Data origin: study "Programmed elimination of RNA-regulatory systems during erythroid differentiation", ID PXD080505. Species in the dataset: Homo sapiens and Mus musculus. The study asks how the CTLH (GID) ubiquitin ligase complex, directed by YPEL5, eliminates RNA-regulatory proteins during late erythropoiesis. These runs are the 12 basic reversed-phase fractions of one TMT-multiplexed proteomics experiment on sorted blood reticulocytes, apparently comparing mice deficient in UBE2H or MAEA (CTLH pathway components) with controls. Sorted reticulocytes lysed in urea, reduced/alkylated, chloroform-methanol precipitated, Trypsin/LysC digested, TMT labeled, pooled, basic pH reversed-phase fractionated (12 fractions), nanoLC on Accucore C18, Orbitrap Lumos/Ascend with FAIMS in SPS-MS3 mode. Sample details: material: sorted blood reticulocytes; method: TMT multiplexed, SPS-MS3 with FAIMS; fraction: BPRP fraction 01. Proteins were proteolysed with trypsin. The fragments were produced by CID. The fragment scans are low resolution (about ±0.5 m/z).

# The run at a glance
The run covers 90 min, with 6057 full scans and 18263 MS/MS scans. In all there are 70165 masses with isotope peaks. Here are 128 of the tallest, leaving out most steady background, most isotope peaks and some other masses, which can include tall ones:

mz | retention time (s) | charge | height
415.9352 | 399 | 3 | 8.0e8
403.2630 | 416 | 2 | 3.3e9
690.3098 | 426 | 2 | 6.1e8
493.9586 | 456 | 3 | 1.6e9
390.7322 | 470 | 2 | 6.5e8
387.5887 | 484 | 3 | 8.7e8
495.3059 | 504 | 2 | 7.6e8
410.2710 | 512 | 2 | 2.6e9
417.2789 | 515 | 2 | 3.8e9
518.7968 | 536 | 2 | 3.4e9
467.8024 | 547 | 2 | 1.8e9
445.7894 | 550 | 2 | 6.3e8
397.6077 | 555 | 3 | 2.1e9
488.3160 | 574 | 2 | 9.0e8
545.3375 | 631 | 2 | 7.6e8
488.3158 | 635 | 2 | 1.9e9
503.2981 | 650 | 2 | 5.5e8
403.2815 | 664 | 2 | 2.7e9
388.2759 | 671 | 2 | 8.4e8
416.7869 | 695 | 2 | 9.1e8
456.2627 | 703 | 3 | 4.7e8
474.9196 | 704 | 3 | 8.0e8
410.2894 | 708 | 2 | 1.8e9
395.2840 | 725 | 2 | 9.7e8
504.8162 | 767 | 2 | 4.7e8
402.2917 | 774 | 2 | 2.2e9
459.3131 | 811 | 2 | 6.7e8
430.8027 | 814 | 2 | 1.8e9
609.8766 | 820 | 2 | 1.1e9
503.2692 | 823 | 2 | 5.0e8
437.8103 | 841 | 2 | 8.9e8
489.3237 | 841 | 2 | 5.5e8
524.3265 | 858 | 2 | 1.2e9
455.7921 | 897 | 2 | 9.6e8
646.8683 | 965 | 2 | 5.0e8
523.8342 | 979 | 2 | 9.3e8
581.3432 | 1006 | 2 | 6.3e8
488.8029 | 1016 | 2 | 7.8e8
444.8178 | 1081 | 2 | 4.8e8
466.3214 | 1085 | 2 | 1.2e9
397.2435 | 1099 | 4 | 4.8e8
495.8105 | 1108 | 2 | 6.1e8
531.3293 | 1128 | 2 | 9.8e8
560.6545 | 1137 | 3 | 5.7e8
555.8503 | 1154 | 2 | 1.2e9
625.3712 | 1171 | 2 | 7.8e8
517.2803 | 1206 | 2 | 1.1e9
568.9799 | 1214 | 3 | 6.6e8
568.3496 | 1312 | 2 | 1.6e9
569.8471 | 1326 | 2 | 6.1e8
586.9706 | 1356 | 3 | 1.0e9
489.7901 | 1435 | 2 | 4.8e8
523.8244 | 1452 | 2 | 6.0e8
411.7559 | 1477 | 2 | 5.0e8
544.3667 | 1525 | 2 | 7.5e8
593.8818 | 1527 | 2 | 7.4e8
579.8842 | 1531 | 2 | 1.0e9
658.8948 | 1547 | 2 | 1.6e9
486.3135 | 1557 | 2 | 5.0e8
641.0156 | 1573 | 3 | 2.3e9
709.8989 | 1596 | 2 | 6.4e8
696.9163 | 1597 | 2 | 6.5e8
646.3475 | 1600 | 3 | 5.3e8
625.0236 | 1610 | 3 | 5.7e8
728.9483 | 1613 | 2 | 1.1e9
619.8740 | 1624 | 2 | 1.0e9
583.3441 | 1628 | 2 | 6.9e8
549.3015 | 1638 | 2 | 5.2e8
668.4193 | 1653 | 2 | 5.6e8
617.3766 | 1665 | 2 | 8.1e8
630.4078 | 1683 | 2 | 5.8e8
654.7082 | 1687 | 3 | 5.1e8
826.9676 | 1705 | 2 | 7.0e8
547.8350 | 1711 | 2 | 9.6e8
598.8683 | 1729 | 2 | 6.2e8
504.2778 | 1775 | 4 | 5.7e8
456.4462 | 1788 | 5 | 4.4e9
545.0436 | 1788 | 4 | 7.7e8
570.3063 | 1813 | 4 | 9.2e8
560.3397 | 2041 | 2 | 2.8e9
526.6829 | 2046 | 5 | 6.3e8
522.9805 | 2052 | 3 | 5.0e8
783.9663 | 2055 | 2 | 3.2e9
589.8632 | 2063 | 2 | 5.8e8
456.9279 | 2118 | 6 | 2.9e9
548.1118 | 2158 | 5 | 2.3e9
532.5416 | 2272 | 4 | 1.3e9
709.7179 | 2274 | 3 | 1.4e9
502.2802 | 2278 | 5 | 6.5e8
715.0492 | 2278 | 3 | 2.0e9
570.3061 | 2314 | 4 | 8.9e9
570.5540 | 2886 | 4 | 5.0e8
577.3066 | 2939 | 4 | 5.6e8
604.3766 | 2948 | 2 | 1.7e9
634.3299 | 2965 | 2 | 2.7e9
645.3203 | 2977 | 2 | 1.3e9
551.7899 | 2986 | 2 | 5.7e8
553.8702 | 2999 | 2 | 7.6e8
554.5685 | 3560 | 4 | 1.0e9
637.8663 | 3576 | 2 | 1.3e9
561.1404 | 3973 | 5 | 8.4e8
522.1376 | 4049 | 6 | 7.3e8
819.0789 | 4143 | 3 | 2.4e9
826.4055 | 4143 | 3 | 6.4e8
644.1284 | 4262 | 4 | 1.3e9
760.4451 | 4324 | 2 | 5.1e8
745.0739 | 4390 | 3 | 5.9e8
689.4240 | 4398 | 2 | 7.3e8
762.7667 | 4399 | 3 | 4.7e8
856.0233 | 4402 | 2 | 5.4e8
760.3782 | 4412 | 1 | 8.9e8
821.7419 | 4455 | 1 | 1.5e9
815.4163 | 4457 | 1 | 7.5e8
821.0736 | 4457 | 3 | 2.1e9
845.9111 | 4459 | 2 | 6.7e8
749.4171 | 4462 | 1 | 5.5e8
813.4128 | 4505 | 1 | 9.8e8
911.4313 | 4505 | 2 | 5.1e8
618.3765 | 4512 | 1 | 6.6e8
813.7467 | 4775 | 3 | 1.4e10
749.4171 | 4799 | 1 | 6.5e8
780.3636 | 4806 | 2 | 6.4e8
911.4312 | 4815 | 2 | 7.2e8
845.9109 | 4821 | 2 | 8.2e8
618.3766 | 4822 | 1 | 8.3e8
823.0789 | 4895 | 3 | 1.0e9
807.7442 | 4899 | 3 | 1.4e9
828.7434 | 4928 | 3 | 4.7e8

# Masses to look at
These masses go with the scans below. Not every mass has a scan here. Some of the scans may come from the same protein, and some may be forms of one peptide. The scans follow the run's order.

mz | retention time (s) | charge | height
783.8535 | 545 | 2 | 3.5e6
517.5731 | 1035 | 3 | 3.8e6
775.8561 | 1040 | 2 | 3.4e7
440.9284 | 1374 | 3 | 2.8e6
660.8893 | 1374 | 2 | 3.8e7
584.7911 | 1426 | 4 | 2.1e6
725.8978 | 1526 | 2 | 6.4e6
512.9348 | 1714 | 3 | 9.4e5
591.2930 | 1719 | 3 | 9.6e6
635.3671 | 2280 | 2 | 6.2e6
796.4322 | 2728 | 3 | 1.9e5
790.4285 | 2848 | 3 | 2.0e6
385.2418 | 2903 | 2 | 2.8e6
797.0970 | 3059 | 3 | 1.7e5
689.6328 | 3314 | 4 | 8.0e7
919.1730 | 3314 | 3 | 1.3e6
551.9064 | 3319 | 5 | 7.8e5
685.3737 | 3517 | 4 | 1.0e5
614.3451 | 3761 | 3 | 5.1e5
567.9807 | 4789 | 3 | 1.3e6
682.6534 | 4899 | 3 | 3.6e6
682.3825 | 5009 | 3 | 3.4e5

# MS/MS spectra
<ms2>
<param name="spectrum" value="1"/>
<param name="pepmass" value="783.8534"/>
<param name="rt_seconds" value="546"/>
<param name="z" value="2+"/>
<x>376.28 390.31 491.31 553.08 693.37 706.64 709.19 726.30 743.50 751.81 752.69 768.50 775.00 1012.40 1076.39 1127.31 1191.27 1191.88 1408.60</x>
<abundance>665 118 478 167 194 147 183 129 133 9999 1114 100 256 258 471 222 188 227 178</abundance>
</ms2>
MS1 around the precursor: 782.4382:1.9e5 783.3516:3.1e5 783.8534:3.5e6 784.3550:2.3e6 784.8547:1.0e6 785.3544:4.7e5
Marked peaks: 376.28 (y_1), 491.31 (y_2), 775.00 (precursor-18(2+)), 1076.39 (b_6)
Ranked matches:
1. [+229.1629]-C[+57.0215]YC[+57.0215]M[+15.9949]TDDK[+229.1629] | 90%
Protein: Ankyrin-1 (Ank1, Q02357)

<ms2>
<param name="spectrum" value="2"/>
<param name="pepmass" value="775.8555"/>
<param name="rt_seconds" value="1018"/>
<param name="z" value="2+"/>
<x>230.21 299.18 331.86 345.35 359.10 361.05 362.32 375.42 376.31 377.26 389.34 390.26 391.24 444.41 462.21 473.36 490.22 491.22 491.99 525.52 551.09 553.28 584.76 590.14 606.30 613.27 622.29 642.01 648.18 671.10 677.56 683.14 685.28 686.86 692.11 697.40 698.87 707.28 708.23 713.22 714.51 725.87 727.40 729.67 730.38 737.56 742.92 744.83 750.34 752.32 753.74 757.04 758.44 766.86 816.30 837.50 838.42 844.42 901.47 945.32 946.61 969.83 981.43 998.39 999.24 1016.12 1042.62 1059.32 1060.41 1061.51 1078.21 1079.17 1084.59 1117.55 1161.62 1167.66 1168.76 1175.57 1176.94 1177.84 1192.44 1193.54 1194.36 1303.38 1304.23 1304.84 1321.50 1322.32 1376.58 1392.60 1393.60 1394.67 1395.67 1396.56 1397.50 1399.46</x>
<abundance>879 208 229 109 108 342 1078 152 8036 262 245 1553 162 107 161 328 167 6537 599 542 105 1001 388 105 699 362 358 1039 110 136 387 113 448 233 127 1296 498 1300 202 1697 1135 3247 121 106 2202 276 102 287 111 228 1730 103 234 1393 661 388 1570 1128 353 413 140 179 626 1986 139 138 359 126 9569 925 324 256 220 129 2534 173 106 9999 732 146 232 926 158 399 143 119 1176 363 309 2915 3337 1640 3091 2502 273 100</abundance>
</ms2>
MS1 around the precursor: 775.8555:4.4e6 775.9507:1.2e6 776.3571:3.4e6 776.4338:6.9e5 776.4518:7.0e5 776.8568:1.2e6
Against scan 1, this peptide measures about 16.00 Da lighter. Recurring here: that scan's y_1 and y_2. Moved by the same mass: that scan's b_6 to 1060.41.
Marked peaks: 362.32 (a_1), 376.31 (y_1), 377.26 (y_1 iso1), 390.26 (b_1), 391.24 (b_1 iso1), 473.36 (y_2-18), 491.22 (y_2), 553.28 (b_2), 606.30 (y_3), 685.28 (a_3), 707.28 (y_4), 708.23 (y_4 iso1), 713.22 (b_3), 766.86 (precursor-18(2+)), 816.30 (a_4), 838.42 (y_5), 844.42 (b_4), 945.32 (b_5), 981.43 (y_6-17), 998.39 (y_6), 999.24 (y_6 iso1), 1060.41 (b_6), 1061.51 (b_6 iso1), 1161.62 (y_7), 1175.57 (b_7)
Ranked matches:
1. [+229.1629]-C[+57.0215]YC[+57.0215]MTDDK[+229.1629] | 99%
Protein: Ankyrin-1 (Ank1, Q02357)

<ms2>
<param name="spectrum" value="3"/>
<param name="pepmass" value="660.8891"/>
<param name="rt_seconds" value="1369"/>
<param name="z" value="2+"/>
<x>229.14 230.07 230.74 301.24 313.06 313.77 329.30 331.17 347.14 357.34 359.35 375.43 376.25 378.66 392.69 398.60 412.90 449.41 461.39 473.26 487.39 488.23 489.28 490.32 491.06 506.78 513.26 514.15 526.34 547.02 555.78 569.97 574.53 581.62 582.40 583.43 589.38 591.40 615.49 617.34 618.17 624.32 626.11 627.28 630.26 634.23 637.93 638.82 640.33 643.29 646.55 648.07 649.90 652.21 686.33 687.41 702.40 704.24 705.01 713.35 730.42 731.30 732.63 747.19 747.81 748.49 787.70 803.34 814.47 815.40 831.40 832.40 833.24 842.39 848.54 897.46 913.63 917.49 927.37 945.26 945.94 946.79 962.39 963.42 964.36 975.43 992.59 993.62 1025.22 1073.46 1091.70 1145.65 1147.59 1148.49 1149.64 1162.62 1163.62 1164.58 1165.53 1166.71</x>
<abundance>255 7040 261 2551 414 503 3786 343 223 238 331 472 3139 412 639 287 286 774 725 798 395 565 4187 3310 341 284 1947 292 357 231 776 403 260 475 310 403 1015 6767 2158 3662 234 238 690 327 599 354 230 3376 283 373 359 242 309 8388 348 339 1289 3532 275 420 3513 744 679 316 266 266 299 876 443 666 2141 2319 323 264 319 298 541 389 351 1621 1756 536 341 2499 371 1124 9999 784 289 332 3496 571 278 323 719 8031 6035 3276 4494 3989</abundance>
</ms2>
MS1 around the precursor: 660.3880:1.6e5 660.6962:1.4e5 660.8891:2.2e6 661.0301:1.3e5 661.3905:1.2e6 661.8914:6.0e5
Marked peaks: 301.24 (a_1), 329.30 (b_1), 376.25 (y_1), 473.26 (y_2-17), 489.28 (b_2), 589.38 (a_3), 591.40 (y_3), 617.34 (b_3), 618.17 (b_3 iso1), 652.21 (precursor-18(2+)), 702.40 (a_4), 713.35 (b_4-17), 730.42 (b_4), 731.30 (b_4 iso1), 831.40 (b_5), 832.40 (y_5), 833.24 (y_5 iso1), 917.49 (a_6), 975.43 (y_6-17), 992.59 (y_6), 993.62 (y_6 iso1)
Ranked matches:
1. [+229.1629]-VC[+57.0215]QLTNK[+229.1629] | 99%
Protein: Non-SMC condensin I complex, subunit G (Ncapg, E9PWG6)

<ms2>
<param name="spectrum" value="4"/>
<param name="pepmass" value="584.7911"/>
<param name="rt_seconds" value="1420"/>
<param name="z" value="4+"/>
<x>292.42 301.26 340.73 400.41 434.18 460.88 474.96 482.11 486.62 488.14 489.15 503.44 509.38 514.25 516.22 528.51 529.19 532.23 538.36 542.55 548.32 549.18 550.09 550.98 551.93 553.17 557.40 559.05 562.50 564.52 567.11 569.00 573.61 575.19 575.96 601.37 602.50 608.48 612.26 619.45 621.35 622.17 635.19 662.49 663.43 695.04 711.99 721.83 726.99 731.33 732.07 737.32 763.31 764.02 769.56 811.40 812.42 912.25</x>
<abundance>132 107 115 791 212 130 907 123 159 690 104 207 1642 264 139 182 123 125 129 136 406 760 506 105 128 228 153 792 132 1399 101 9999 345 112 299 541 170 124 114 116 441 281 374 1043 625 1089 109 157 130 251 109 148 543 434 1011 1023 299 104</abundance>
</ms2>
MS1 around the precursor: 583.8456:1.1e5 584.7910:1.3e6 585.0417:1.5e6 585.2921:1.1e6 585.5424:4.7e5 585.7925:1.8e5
Marked peaks: 434.18 (y_3), 474.96 (b_7(2+)), 509.38 (y_13(3+)), 514.25 (b_3), 548.32 (b_8(2+)), 549.18 (y_4), 601.37 (b_4), 602.50 (b_4 iso1), 621.35 (y_11(2+)), 695.04 (y_12(2+)), 763.31 (y_13(2+)), 769.56 (b_13(2+)), 811.40 (b_6), 812.42 (b_6 iso1)
Ranked matches:
1. [+229.1629]-NGLSPIHM[+15.9949]AAQGDHLDC[+57.0215]VR | 99%
Protein: Ankyrin-1 (Ank1, Q02357)

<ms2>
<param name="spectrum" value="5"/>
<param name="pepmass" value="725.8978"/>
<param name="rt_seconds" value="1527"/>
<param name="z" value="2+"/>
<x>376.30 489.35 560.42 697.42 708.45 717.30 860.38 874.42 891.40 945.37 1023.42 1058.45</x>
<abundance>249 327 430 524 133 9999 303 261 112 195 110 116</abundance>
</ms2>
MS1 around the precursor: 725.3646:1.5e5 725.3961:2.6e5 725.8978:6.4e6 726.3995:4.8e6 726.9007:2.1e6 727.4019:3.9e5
Marked peaks: 376.30 (y_1), 489.35 (y_2), 560.42 (y_3), 697.42 (y_4), 717.30 (precursor-18(2+)), 860.38 (y_5), 874.42 (b_7-17), 891.40 (b_7), 945.37 (b_8-17), 1058.45 (b_9-17)
Ranked matches:
1. QGLEYYHALK[+229.1629] | 99%
Protein: Acylamino-acid-releasing enzyme (Apeh, Q8R146)

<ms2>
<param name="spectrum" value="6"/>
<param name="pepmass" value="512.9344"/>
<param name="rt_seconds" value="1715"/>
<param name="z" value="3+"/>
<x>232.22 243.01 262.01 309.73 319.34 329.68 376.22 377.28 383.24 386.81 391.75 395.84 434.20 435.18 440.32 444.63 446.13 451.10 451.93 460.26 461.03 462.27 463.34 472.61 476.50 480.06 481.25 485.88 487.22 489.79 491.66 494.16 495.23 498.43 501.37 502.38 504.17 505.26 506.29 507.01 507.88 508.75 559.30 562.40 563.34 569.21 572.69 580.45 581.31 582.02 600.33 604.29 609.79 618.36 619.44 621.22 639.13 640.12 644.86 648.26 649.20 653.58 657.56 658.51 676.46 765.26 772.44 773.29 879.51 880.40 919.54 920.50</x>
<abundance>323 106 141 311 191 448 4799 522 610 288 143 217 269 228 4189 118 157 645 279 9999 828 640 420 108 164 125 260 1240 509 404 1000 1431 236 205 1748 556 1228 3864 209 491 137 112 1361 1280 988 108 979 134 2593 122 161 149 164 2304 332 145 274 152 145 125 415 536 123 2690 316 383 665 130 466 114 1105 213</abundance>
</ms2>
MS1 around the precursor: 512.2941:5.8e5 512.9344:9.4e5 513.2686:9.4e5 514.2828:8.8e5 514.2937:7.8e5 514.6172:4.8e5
Marked peaks: 232.22 (y_2), 309.73 (y_6(2+)), 376.22 (y_4), 377.28 (y_4 iso1), 383.24 (y_7(2+)), 440.32 (y_8(2+)), 460.26 (b_6(2+)), 487.22 (y_5-18), 489.79 (y_9(2+)), 505.26 (y_5), 506.29 (y_5 iso1), 559.30 (b_3), 581.31 (b_8(2+)), 618.36 (y_6), 619.44 (y_6 iso1), 658.51 (b_4), 772.44 (b_5), 773.29 (b_5 iso1), 879.51 (y_8), 880.40 (y_8 iso1), 919.54 (b_6), 920.50 (b_6 iso1)
Ranked matches:
1. [+229.1629]-SEIVNM[+15.9949]LEGSGR | 99%
Protein: Ankyrin-1 (Ank1, Q02357)

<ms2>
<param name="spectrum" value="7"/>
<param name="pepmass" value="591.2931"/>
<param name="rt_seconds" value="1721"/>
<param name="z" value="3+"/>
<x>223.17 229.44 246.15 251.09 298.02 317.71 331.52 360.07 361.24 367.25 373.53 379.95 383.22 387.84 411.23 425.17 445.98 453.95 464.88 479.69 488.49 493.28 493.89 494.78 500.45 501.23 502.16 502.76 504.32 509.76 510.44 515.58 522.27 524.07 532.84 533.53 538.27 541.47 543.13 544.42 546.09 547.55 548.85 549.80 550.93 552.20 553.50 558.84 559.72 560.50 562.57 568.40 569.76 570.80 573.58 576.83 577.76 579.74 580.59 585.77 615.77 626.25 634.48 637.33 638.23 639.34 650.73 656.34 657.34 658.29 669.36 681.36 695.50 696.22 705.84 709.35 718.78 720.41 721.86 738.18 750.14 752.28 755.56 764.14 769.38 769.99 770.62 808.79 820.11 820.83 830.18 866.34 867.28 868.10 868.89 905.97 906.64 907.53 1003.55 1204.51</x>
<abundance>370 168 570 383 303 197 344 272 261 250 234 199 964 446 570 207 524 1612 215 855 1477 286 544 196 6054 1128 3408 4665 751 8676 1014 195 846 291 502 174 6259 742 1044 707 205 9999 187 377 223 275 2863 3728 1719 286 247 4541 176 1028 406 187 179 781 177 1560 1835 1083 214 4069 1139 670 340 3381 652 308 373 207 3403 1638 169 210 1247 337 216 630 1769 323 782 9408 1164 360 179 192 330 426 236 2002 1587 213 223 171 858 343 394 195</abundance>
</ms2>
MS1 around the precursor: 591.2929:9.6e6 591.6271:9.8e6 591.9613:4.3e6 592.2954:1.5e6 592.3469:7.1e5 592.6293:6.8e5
Marked peaks: 246.15 (y_2), 383.22 (y_3), 453.95 (y_7(2+)), 502.16 (b_6(2+)), 509.76 (b_10(3+)), 522.27 (b_2), 543.13 (y_4), 547.55 (b_11(3+)), 558.84 (b_7(2+)), 568.40 (y_9(2+)), 615.77 (b_8(2+)), 626.25 (y_10(2+)), 637.33 (b_3), 638.23 (b_3 iso1), 656.34 (y_5), 657.34 (y_5 iso1), 695.50 (b_9(2+)), 720.41 (b_4-18), 764.14 (b_10(2+)), 769.38 (y_6), 866.34 (b_5), 906.64 (y_7), 907.53 (y_7 iso1), 1003.55 (b_6)
Ranked matches:
1. [+229.1629]-YEDTQHILC[+57.0215]HLN | 99%
Protein: Ankyrin-1 (Ank1, Q02357)

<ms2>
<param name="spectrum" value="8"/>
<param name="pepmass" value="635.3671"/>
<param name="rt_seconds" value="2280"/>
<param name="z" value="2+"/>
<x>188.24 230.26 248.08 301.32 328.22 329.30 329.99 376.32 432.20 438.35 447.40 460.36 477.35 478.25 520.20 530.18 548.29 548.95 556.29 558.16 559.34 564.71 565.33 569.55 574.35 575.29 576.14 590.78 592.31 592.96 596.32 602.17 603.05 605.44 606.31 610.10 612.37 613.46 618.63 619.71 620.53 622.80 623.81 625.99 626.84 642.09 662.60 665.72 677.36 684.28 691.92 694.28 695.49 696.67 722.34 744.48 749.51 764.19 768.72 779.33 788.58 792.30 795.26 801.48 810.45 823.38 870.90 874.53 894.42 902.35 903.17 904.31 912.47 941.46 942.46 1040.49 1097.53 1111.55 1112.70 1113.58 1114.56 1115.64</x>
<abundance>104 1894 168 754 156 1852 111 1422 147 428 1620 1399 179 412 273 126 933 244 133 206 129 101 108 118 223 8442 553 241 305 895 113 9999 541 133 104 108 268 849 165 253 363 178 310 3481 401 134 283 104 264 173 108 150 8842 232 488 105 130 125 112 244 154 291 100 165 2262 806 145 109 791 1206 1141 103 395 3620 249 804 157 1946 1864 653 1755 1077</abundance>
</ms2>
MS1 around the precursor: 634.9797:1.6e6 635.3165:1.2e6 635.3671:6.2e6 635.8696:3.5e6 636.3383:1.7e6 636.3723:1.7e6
Marked peaks: 301.32 (a_1), 329.30 (b_1), 376.32 (y_1), 447.40 (y_2), 460.36 (b_2), 548.29 (y_3), 575.29 (b_3), 576.14 (b_3 iso1), 625.99 (precursor-18(2+)), 677.36 (y_4-18), 695.49 (y_4), 696.67 (y_4 iso1), 722.34 (b_4), 810.45 (y_5), 823.38 (b_5), 894.42 (b_6), 941.46 (y_6), 942.46 (y_6 iso1)
Ranked matches:
1. [+229.1629]-VMDFTAK[+229.1629] | 99%
Protein: Non-SMC condensin I complex, subunit G (Ncapg, E9PWG6)

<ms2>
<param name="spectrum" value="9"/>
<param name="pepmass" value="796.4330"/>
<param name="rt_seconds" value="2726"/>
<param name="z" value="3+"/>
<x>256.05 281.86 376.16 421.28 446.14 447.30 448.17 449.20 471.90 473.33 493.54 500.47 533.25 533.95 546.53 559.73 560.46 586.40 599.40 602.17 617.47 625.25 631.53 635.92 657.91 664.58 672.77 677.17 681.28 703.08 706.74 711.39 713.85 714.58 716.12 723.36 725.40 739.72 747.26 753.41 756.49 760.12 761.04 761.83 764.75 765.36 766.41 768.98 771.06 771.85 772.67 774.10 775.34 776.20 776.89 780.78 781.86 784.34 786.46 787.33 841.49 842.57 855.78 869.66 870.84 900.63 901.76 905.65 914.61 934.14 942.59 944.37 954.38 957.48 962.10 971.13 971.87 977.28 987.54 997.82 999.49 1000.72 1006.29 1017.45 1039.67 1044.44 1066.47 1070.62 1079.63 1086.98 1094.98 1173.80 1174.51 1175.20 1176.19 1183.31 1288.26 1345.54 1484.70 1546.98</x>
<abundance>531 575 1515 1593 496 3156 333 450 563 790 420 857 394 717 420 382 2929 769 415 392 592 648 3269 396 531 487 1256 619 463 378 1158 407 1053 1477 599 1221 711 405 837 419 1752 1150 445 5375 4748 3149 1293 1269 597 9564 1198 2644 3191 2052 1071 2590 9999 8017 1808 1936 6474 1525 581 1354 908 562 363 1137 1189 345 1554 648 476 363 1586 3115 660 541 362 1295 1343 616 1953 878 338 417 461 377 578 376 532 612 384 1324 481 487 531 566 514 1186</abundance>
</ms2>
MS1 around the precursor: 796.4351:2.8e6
Marked peaks: 376.16 (y_1), 421.28 (y_6(2+)), 447.30 (y_2), 448.17 (y_2 iso1), 471.90 (y_7(2+)), 473.33 (b_3), 500.47 (b_8(2+)), 560.46 (y_3), 631.53 (y_4), 672.77 (b_12(2+)), 714.58 (b_13-18(2+)), 723.36 (b_13(2+)), 753.41 (b_6-18), 764.75 (b_14-18(2+)), 774.10 (b_14(2+)), 841.49 (y_6), 842.57 (y_6 iso1), 900.63 (b_7), 901.76 (b_7 iso1), 905.65 (b_17-18(2+) or y_16-18(2+)), 914.61 (y_16(2+) or b_17(2+)), 942.59 (y_7), 962.10 (b_18-18(2+)), 971.13 (b_18(2+)), 997.82 (b_19-18(2+)), 999.49 (b_8), 1546.98 (b_14)
Ranked matches:
1. [+229.1629]-N[+0.9840]GASPNEVSSNGTTPLAIAK[+229.1629] | 95%
Protein: Ankyrin-1 (Ank1, Q02357)

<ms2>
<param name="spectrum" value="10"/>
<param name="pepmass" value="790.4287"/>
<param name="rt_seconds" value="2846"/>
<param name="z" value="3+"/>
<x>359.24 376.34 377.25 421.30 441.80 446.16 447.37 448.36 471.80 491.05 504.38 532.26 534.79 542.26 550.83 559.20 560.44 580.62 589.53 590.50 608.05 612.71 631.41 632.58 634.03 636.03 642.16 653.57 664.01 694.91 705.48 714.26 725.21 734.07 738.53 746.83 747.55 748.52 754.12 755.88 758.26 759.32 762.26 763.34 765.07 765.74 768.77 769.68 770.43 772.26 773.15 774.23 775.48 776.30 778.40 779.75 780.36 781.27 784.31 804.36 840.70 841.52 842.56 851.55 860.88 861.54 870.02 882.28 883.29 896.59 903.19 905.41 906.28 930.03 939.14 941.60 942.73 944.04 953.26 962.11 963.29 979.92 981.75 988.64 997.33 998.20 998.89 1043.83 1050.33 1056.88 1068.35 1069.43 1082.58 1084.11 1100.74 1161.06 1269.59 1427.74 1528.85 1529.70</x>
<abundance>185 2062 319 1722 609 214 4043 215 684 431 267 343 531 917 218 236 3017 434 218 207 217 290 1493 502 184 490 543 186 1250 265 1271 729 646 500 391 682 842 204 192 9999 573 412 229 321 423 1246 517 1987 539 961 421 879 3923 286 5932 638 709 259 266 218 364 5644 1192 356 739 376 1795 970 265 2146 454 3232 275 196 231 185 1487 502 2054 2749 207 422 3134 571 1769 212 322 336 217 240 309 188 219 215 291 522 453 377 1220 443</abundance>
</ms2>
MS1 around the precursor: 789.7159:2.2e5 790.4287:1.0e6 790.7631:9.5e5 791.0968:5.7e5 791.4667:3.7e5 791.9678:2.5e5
Relative to scan 9, the neutral mass is about 18.01 Da lighter. Recurring here: that scan's y_1, y_2, y_3, y_4, y_6, y_6(2+) and y_7. Shifted by that mass, divided by the ion's charge: scan 9's b_7 to 882.28, b_8 to 981.75, b_12(2+) to 664.01, b_14 to 1528.85, b_18(2+) to 962.11.
Marked peaks: 376.34 (y_1), 377.25 (y_1 iso1), 421.30 (y_6(2+)), 447.37 (y_2), 448.36 (y_2 iso1), 542.26 (b_4), 560.44 (y_3), 608.05 (y_10(2+)), 631.41 (y_4), 632.58 (y_4 iso1), 664.01 (b_12(2+)), 694.91 (y_12(2+)), 705.48 (b_13-18(2+)), 755.88 (b_14-18(2+)), 841.52 (y_6), 842.56 (y_6 iso1), 870.02 (b_16(2+)), 882.28 (b_7), 883.29 (b_7 iso1), 896.59 (b_17-18(2+)), 905.41 (b_17(2+)), 942.73 (y_7), 953.26 (b_18-18(2+)), 962.11 (b_18(2+)), 981.75 (b_8), 997.33 (b_19(2+)), 1043.83 (y_8), 1100.74 (y_9), 1269.59 (b_11), 1427.74 (b_13), 1528.85 (b_14), 1529.70 (b_14 iso1)
Ranked matches:
1. [+229.1629]-N[-17.0265]GASPNEVSSNGTTPLAIAK[+229.1629] | 55%
2. [+229.1629]-NGASPN[-17.0265]EVSSNGTTPLAIAK[+229.1629] | 15%
These differ only in where the modification sits.
Protein: Ankyrin-1 (Ank1, Q02357), if the peptide is right

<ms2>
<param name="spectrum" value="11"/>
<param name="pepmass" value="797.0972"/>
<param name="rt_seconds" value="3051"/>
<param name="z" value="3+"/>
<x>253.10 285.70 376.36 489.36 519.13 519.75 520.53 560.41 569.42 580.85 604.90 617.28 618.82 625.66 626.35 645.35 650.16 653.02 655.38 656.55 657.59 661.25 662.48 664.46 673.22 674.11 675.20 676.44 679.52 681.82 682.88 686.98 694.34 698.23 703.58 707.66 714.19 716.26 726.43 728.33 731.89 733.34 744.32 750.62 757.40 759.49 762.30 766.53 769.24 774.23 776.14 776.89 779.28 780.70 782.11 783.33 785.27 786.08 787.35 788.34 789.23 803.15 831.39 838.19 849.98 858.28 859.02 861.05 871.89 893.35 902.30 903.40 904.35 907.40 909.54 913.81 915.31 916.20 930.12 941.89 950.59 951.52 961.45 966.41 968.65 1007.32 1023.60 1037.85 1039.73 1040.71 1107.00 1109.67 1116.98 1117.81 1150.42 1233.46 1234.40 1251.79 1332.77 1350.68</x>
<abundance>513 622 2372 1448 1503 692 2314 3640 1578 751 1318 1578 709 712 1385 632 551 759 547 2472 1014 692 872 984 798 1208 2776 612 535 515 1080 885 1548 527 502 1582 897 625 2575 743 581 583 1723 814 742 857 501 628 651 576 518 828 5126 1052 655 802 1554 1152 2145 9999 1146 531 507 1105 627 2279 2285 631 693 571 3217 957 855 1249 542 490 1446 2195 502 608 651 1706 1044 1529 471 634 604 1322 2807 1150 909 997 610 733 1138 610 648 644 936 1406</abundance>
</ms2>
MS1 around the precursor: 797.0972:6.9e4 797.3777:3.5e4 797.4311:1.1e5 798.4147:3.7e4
Marked peaks: 376.36 (y_1), 489.36 (y_2), 520.53 (y_7(2+)), 560.41 (y_3), 617.28 (b_9-18(2+)), 626.35 (b_9(2+)), 682.88 (y_16(3+)), 744.32 (b_11(2+)), 776.89 (y_12(2+)), 787.35 (y_5), 902.30 (y_6), 903.40 (y_6 iso1), 916.20 (y_14(2+)), 966.41 (b_6), 1023.60 (y_16(2+)), 1039.73 (y_7), 1040.71 (y_7 iso1), 1150.42 (b_8), 1251.79 (b_9), 1350.68 (b_10)
Ranked matches:
1. [+229.1629]-NSQDYQ[+0.9840]ALTVHDNLAIK[+229.1629] | 50%
2. [+229.1629]-N[+0.9840]SQDYQALTVHDNLAIK[+229.1629] | 25%
3. [+229.1629]-NSQ[+0.9840]DYQALTVHDNLAIK[+229.1629] | 20%
These differ only in where the modification sits.
Protein: Non-SMC condensin I complex, subunit G (Ncapg, E9PWG6)

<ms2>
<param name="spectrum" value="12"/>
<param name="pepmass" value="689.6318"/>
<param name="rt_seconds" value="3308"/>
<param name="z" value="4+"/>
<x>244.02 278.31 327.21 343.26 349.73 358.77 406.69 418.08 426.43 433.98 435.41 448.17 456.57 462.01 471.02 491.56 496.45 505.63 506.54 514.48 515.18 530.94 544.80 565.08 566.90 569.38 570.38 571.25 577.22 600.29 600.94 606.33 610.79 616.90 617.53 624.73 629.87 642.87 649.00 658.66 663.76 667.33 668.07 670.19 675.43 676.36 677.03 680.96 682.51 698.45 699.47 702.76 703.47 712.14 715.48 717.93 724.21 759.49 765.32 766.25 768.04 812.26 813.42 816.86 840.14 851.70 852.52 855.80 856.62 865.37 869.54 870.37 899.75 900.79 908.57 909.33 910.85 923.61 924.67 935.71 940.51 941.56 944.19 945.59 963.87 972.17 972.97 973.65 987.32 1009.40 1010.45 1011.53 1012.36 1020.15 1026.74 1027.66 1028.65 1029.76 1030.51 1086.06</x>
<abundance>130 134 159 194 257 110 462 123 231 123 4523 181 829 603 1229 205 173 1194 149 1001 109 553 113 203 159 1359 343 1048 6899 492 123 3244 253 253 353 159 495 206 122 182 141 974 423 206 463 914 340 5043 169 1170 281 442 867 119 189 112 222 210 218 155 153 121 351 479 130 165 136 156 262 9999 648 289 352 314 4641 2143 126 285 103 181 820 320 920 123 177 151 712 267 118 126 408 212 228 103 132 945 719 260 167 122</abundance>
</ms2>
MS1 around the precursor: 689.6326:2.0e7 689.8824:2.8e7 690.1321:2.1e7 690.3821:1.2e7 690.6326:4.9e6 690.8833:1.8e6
Marked peaks: 435.41 (b_6(2+)), 471.02 (b_7(2+)), 514.48 (b_8(2+)), 569.38 (b_3), 570.38 (b_3 iso1), 577.22 (y_17(3+)), 606.33 (y_18(3+)), 616.90 (y_12(2+)), 667.33 (y_13(2+)), 676.36 (b_11(2+)), 698.45 (b_4), 699.47 (b_4 iso1), 759.49 (y_15(2+)), 865.37 (y_17(2+)), 869.54 (b_6), 870.37 (b_6 iso1), 908.57 (y_18(2+)), 923.61 (b_7-17), 924.67 (b_7-17 iso1), 940.51 (b_7), 941.56 (b_7 iso1), 944.19 (y_19(2+)), 1027.66 (b_8), 1028.65 (b_8 iso1)
Ranked matches:
1. [+229.1629]-LLLENGASPNLATTAGHTPLHTAAR | 99%
Protein: Ankyrin-1 (Ank1, Q02357)

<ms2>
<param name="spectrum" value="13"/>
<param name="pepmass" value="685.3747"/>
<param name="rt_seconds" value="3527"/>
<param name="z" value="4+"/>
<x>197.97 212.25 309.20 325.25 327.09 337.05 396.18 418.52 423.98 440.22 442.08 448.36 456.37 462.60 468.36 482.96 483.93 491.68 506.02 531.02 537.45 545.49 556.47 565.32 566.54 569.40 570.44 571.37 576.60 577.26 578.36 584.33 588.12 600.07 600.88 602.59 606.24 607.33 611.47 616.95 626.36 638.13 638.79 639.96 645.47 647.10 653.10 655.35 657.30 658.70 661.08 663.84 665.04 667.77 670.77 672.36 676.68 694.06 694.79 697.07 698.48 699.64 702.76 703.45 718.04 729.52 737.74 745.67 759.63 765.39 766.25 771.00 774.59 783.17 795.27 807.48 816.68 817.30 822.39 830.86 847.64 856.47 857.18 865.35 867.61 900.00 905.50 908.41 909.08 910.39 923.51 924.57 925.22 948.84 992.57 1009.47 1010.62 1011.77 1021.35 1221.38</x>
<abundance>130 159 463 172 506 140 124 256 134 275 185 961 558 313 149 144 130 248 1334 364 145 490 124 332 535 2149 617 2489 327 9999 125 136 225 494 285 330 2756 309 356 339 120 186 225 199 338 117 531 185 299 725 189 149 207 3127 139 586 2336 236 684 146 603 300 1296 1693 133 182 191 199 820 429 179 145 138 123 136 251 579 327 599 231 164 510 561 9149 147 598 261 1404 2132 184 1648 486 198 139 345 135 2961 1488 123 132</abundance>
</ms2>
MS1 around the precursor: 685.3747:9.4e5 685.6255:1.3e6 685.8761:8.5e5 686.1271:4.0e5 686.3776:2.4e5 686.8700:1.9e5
Relative to scan 12, the neutral mass is about 17.03 Da lighter. Recurring here: scan 12's b_4, y_12(2+), y_13(2+), y_15(2+), y_17(2+), y_17(3+), y_18(2+) and y_18(3+). Moved by the same mass, divided by the ion's charge: that scan's b_7 to 923.51, b_8 to 1010.62, b_8(2+) to 506.02.
Marked peaks: 456.37 (b_2), 506.02 (b_8(2+)), 569.40 (b_3), 570.44 (b_3 iso1), 571.37 (y_17-18(3+) or y_17-17(3+)), 577.26 (y_17(3+)), 606.24 (y_18(3+)), 616.95 (y_12(2+)), 667.77 (y_13(2+)), 698.48 (b_4), 699.64 (b_4 iso1), 702.76 (y_14(2+)), 759.63 (y_15(2+)), 765.39 (y_7), 766.25 (y_7 iso1), 816.68 (y_16(2+)), 865.35 (y_17(2+)), 905.50 (b_7-18), 908.41 (y_18(2+)), 923.51 (b_7), 924.57 (b_7 iso1), 992.57 (b_8-18), 1010.62 (b_8), 1011.77 (b_8 iso1)
Ranked matches:
1. [+229.1629]-LLLEN[-17.0265]GASPNLATTAGHTPLHTAAR | 75%
Protein: Ankyrin-1 (Ank1, Q02357), if the peptide is right

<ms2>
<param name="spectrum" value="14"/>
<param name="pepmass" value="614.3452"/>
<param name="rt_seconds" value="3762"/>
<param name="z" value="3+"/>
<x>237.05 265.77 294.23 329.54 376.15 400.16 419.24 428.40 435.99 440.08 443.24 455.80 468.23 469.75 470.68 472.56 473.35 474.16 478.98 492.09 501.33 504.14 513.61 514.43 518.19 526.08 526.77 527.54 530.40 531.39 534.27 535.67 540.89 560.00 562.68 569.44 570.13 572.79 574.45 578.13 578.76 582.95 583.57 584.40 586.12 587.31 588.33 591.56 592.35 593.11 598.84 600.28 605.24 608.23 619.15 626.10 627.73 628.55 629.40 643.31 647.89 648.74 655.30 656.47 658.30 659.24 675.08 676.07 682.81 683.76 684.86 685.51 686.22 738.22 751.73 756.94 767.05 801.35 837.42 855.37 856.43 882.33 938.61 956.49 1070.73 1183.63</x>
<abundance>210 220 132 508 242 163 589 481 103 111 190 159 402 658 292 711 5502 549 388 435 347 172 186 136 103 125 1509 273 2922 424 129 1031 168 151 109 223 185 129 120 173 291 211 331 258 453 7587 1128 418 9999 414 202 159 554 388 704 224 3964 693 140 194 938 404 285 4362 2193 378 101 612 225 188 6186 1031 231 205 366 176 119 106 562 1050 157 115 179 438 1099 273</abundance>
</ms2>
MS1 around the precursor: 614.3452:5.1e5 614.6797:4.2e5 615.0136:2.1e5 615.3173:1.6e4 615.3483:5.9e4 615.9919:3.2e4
Marked peaks: 376.15 (y_1), 473.35 (y_2), 526.77 (b_7-18(2+)), 530.40 (y_3), 531.39 (y_3 iso1), 535.67 (b_7(2+)), 569.44 (y_4-18), 587.31 (y_4), 588.33 (y_4 iso1), 592.35 (b_8(2+)), 627.73 (b_9(2+)), 655.30 (b_3), 656.47 (b_10(2+)), 658.30 (y_5), 659.24 (y_5 iso1), 684.86 (b_11(2+)), 837.42 (b_5-18), 855.37 (b_5), 856.43 (b_5 iso1), 956.49 (b_6), 1070.73 (b_7), 1183.63 (b_8)
Ranked matches:
1. [+229.1629]-FDYTVTNLAGGPK[+229.1629] | 99%
Protein: Lysophosphatidic acid phosphatase type 6 (Acp6, Q8BP40)

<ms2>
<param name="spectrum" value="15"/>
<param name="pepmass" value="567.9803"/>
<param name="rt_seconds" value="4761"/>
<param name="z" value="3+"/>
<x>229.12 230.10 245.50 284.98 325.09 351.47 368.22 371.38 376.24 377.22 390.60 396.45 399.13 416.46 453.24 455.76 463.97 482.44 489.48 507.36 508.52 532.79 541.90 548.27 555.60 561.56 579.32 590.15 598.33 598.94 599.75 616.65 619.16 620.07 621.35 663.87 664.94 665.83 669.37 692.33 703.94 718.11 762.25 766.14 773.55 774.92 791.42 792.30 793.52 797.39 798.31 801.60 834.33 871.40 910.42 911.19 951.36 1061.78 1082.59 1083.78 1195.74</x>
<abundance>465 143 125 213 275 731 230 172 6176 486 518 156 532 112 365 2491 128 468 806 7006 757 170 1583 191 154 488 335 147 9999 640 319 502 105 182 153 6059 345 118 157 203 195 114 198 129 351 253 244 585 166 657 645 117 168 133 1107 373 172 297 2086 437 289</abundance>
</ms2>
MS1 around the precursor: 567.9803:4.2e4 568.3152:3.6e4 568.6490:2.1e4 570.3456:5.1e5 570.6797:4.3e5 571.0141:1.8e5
Marked peaks: 368.22 (y_4(2+)), 376.24 (y_1), 377.22 (y_1 iso1), 399.13 (b_5(2+)), 453.24 (y_6(2+)), 455.76 (b_6(2+)), 489.48 (y_2-18), 507.36 (y_2), 508.52 (y_2 iso1), 541.90 (b_8(2+)), 598.33 (b_9(2+)), 663.87 (b_10(2+)), 792.30 (y_5), 797.39 (b_5), 910.42 (b_6), 1082.59 (b_8), 1083.78 (b_8 iso1), 1195.74 (b_9)
Ranked matches:
1. [+229.1629]-GDFTFIGDLMK[+229.1629] | 99%
Protein: Non-SMC condensin I complex, subunit G (Ncapg, E9PWG6)

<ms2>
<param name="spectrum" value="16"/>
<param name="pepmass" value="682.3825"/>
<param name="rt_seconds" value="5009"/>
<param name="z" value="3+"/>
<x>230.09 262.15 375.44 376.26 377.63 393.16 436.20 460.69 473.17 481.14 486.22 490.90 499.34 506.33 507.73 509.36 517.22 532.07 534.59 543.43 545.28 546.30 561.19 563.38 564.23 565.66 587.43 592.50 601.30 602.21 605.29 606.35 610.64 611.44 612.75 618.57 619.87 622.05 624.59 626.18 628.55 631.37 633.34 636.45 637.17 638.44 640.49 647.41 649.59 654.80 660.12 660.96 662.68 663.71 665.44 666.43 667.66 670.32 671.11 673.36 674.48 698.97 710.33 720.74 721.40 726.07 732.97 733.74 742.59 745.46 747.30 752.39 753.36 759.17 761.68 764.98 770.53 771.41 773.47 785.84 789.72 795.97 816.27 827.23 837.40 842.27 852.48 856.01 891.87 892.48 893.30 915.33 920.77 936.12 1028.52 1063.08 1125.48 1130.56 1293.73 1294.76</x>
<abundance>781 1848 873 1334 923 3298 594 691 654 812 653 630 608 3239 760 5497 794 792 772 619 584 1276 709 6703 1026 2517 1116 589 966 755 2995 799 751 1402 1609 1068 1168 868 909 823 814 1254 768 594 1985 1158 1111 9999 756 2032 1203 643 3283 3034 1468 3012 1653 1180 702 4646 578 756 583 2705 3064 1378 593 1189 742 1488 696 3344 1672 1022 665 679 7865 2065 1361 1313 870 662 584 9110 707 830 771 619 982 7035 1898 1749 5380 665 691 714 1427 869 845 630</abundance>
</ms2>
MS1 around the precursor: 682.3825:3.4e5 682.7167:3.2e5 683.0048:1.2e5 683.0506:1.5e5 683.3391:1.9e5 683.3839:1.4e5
Marked peaks: 262.15 (y_2), 393.16 (y_3), 506.33 (y_4), 509.36 (b_7(2+)), 563.38 (y_9(2+)), 605.29 (y_5), 606.35 (y_5 iso1), 637.17 (y_10(2+)), 638.44 (b_9-18(2+)), 640.49 (b_4-18), 647.41 (b_9(2+)), 721.40 (b_10(2+)), 752.39 (y_6), 753.36 (y_6 iso1), 770.53 (b_11(2+)), 773.47 (b_5), 827.23 (b_12(2+)), 892.48 (b_13(2+)), 915.33 (y_7), 936.12 (b_14(2+)), 1028.52 (y_8), 1125.48 (y_9), 1130.56 (b_8), 1293.73 (b_9), 1294.76 (b_9 iso1)
Ranked matches:
1. [+229.1629]-IITTDFPLYFVIMSR | 99%
Protein: Ankyrin-1 (Ank1, Q02357)

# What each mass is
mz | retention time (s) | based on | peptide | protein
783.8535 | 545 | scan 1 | [+229.1629]-C[+57.0215]YC[+57.0215]M[+15.9949]TDDK[+229.1629] | Ank1
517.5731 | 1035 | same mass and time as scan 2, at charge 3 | [+229.1629]-C[+57.0215]YC[+57.0215]MTDDK[+229.1629] | Ank1
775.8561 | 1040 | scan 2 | [+229.1629]-C[+57.0215]YC[+57.0215]MTDDK[+229.1629] | Ank1
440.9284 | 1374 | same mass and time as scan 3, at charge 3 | [+229.1629]-VC[+57.0215]QLTNK[+229.1629] | Ncapg
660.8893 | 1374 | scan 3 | [+229.1629]-VC[+57.0215]QLTNK[+229.1629] | Ncapg
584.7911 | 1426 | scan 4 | [+229.1629]-NGLSPIHM[+15.9949]AAQGDHLDC[+57.0215]VR | Ank1
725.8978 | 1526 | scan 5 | QGLEYYHALK[+229.1629] | Apeh
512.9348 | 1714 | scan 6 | [+229.1629]-SEIVNM[+15.9949]LEGSGR | Ank1
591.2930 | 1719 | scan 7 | [+229.1629]-YEDTQHILC[+57.0215]HLN | Ank1
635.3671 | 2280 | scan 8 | [+229.1629]-VMDFTAK[+229.1629] | Ncapg
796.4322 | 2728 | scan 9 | [+229.1629]-N[+0.9840]GASPNEVSSNGTTPLAIAK[+229.1629] | Ank1
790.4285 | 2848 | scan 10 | [+229.1629]-N[-17.0265]GASPNEVSSNGTTPLAIAK[+229.1629] (uncertain) | Ank1, if the peptide is right
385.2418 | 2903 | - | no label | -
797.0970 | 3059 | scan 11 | [+229.1629]-NSQDYQ[+0.9840]ALTVHDNLAIK[+229.1629] (site uncertain) | Ncapg
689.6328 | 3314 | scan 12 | [+229.1629]-LLLENGASPNLATTAGHTPLHTAAR | Ank1
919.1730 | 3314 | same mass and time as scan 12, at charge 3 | [+229.1629]-LLLENGASPNLATTAGHTPLHTAAR | Ank1
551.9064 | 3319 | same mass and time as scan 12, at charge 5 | [+229.1629]-LLLENGASPNLATTAGHTPLHTAAR | Ank1
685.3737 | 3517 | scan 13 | [+229.1629]-LLLEN[-17.0265]GASPNLATTAGHTPLHTAAR (uncertain) | Ank1, if the peptide is right
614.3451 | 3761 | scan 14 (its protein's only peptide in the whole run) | [+229.1629]-FDYTVTNLAGGPK[+229.1629] | Acp6 (rests on one peptide)
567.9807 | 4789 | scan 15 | [+229.1629]-GDFTFIGDLMK[+229.1629] | Ncapg
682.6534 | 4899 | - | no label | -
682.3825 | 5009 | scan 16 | [+229.1629]-IITTDFPLYFVIMSR | Ank1

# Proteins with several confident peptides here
- Scans 1, 2, 4, 6, 7, 9, 12 and 16: 7 peptides of Ankyrin-1 (Ank1, Q02357). These scans cover residues 300-318, 484-508, 752-771, 1050-1064, 1254-1261, 1345-1356 and 1473-1484 of its 1862 residues. Scans 10 and 13 may belong here too.
- Scans 3, 8, 11 and 15: 4 peptides of Non-SMC condensin I complex, subunit G (Ncapg, E9PWG6). These scans cover residues 68-74, 118-124, 387-397 and 815-831 of its 1004 residues.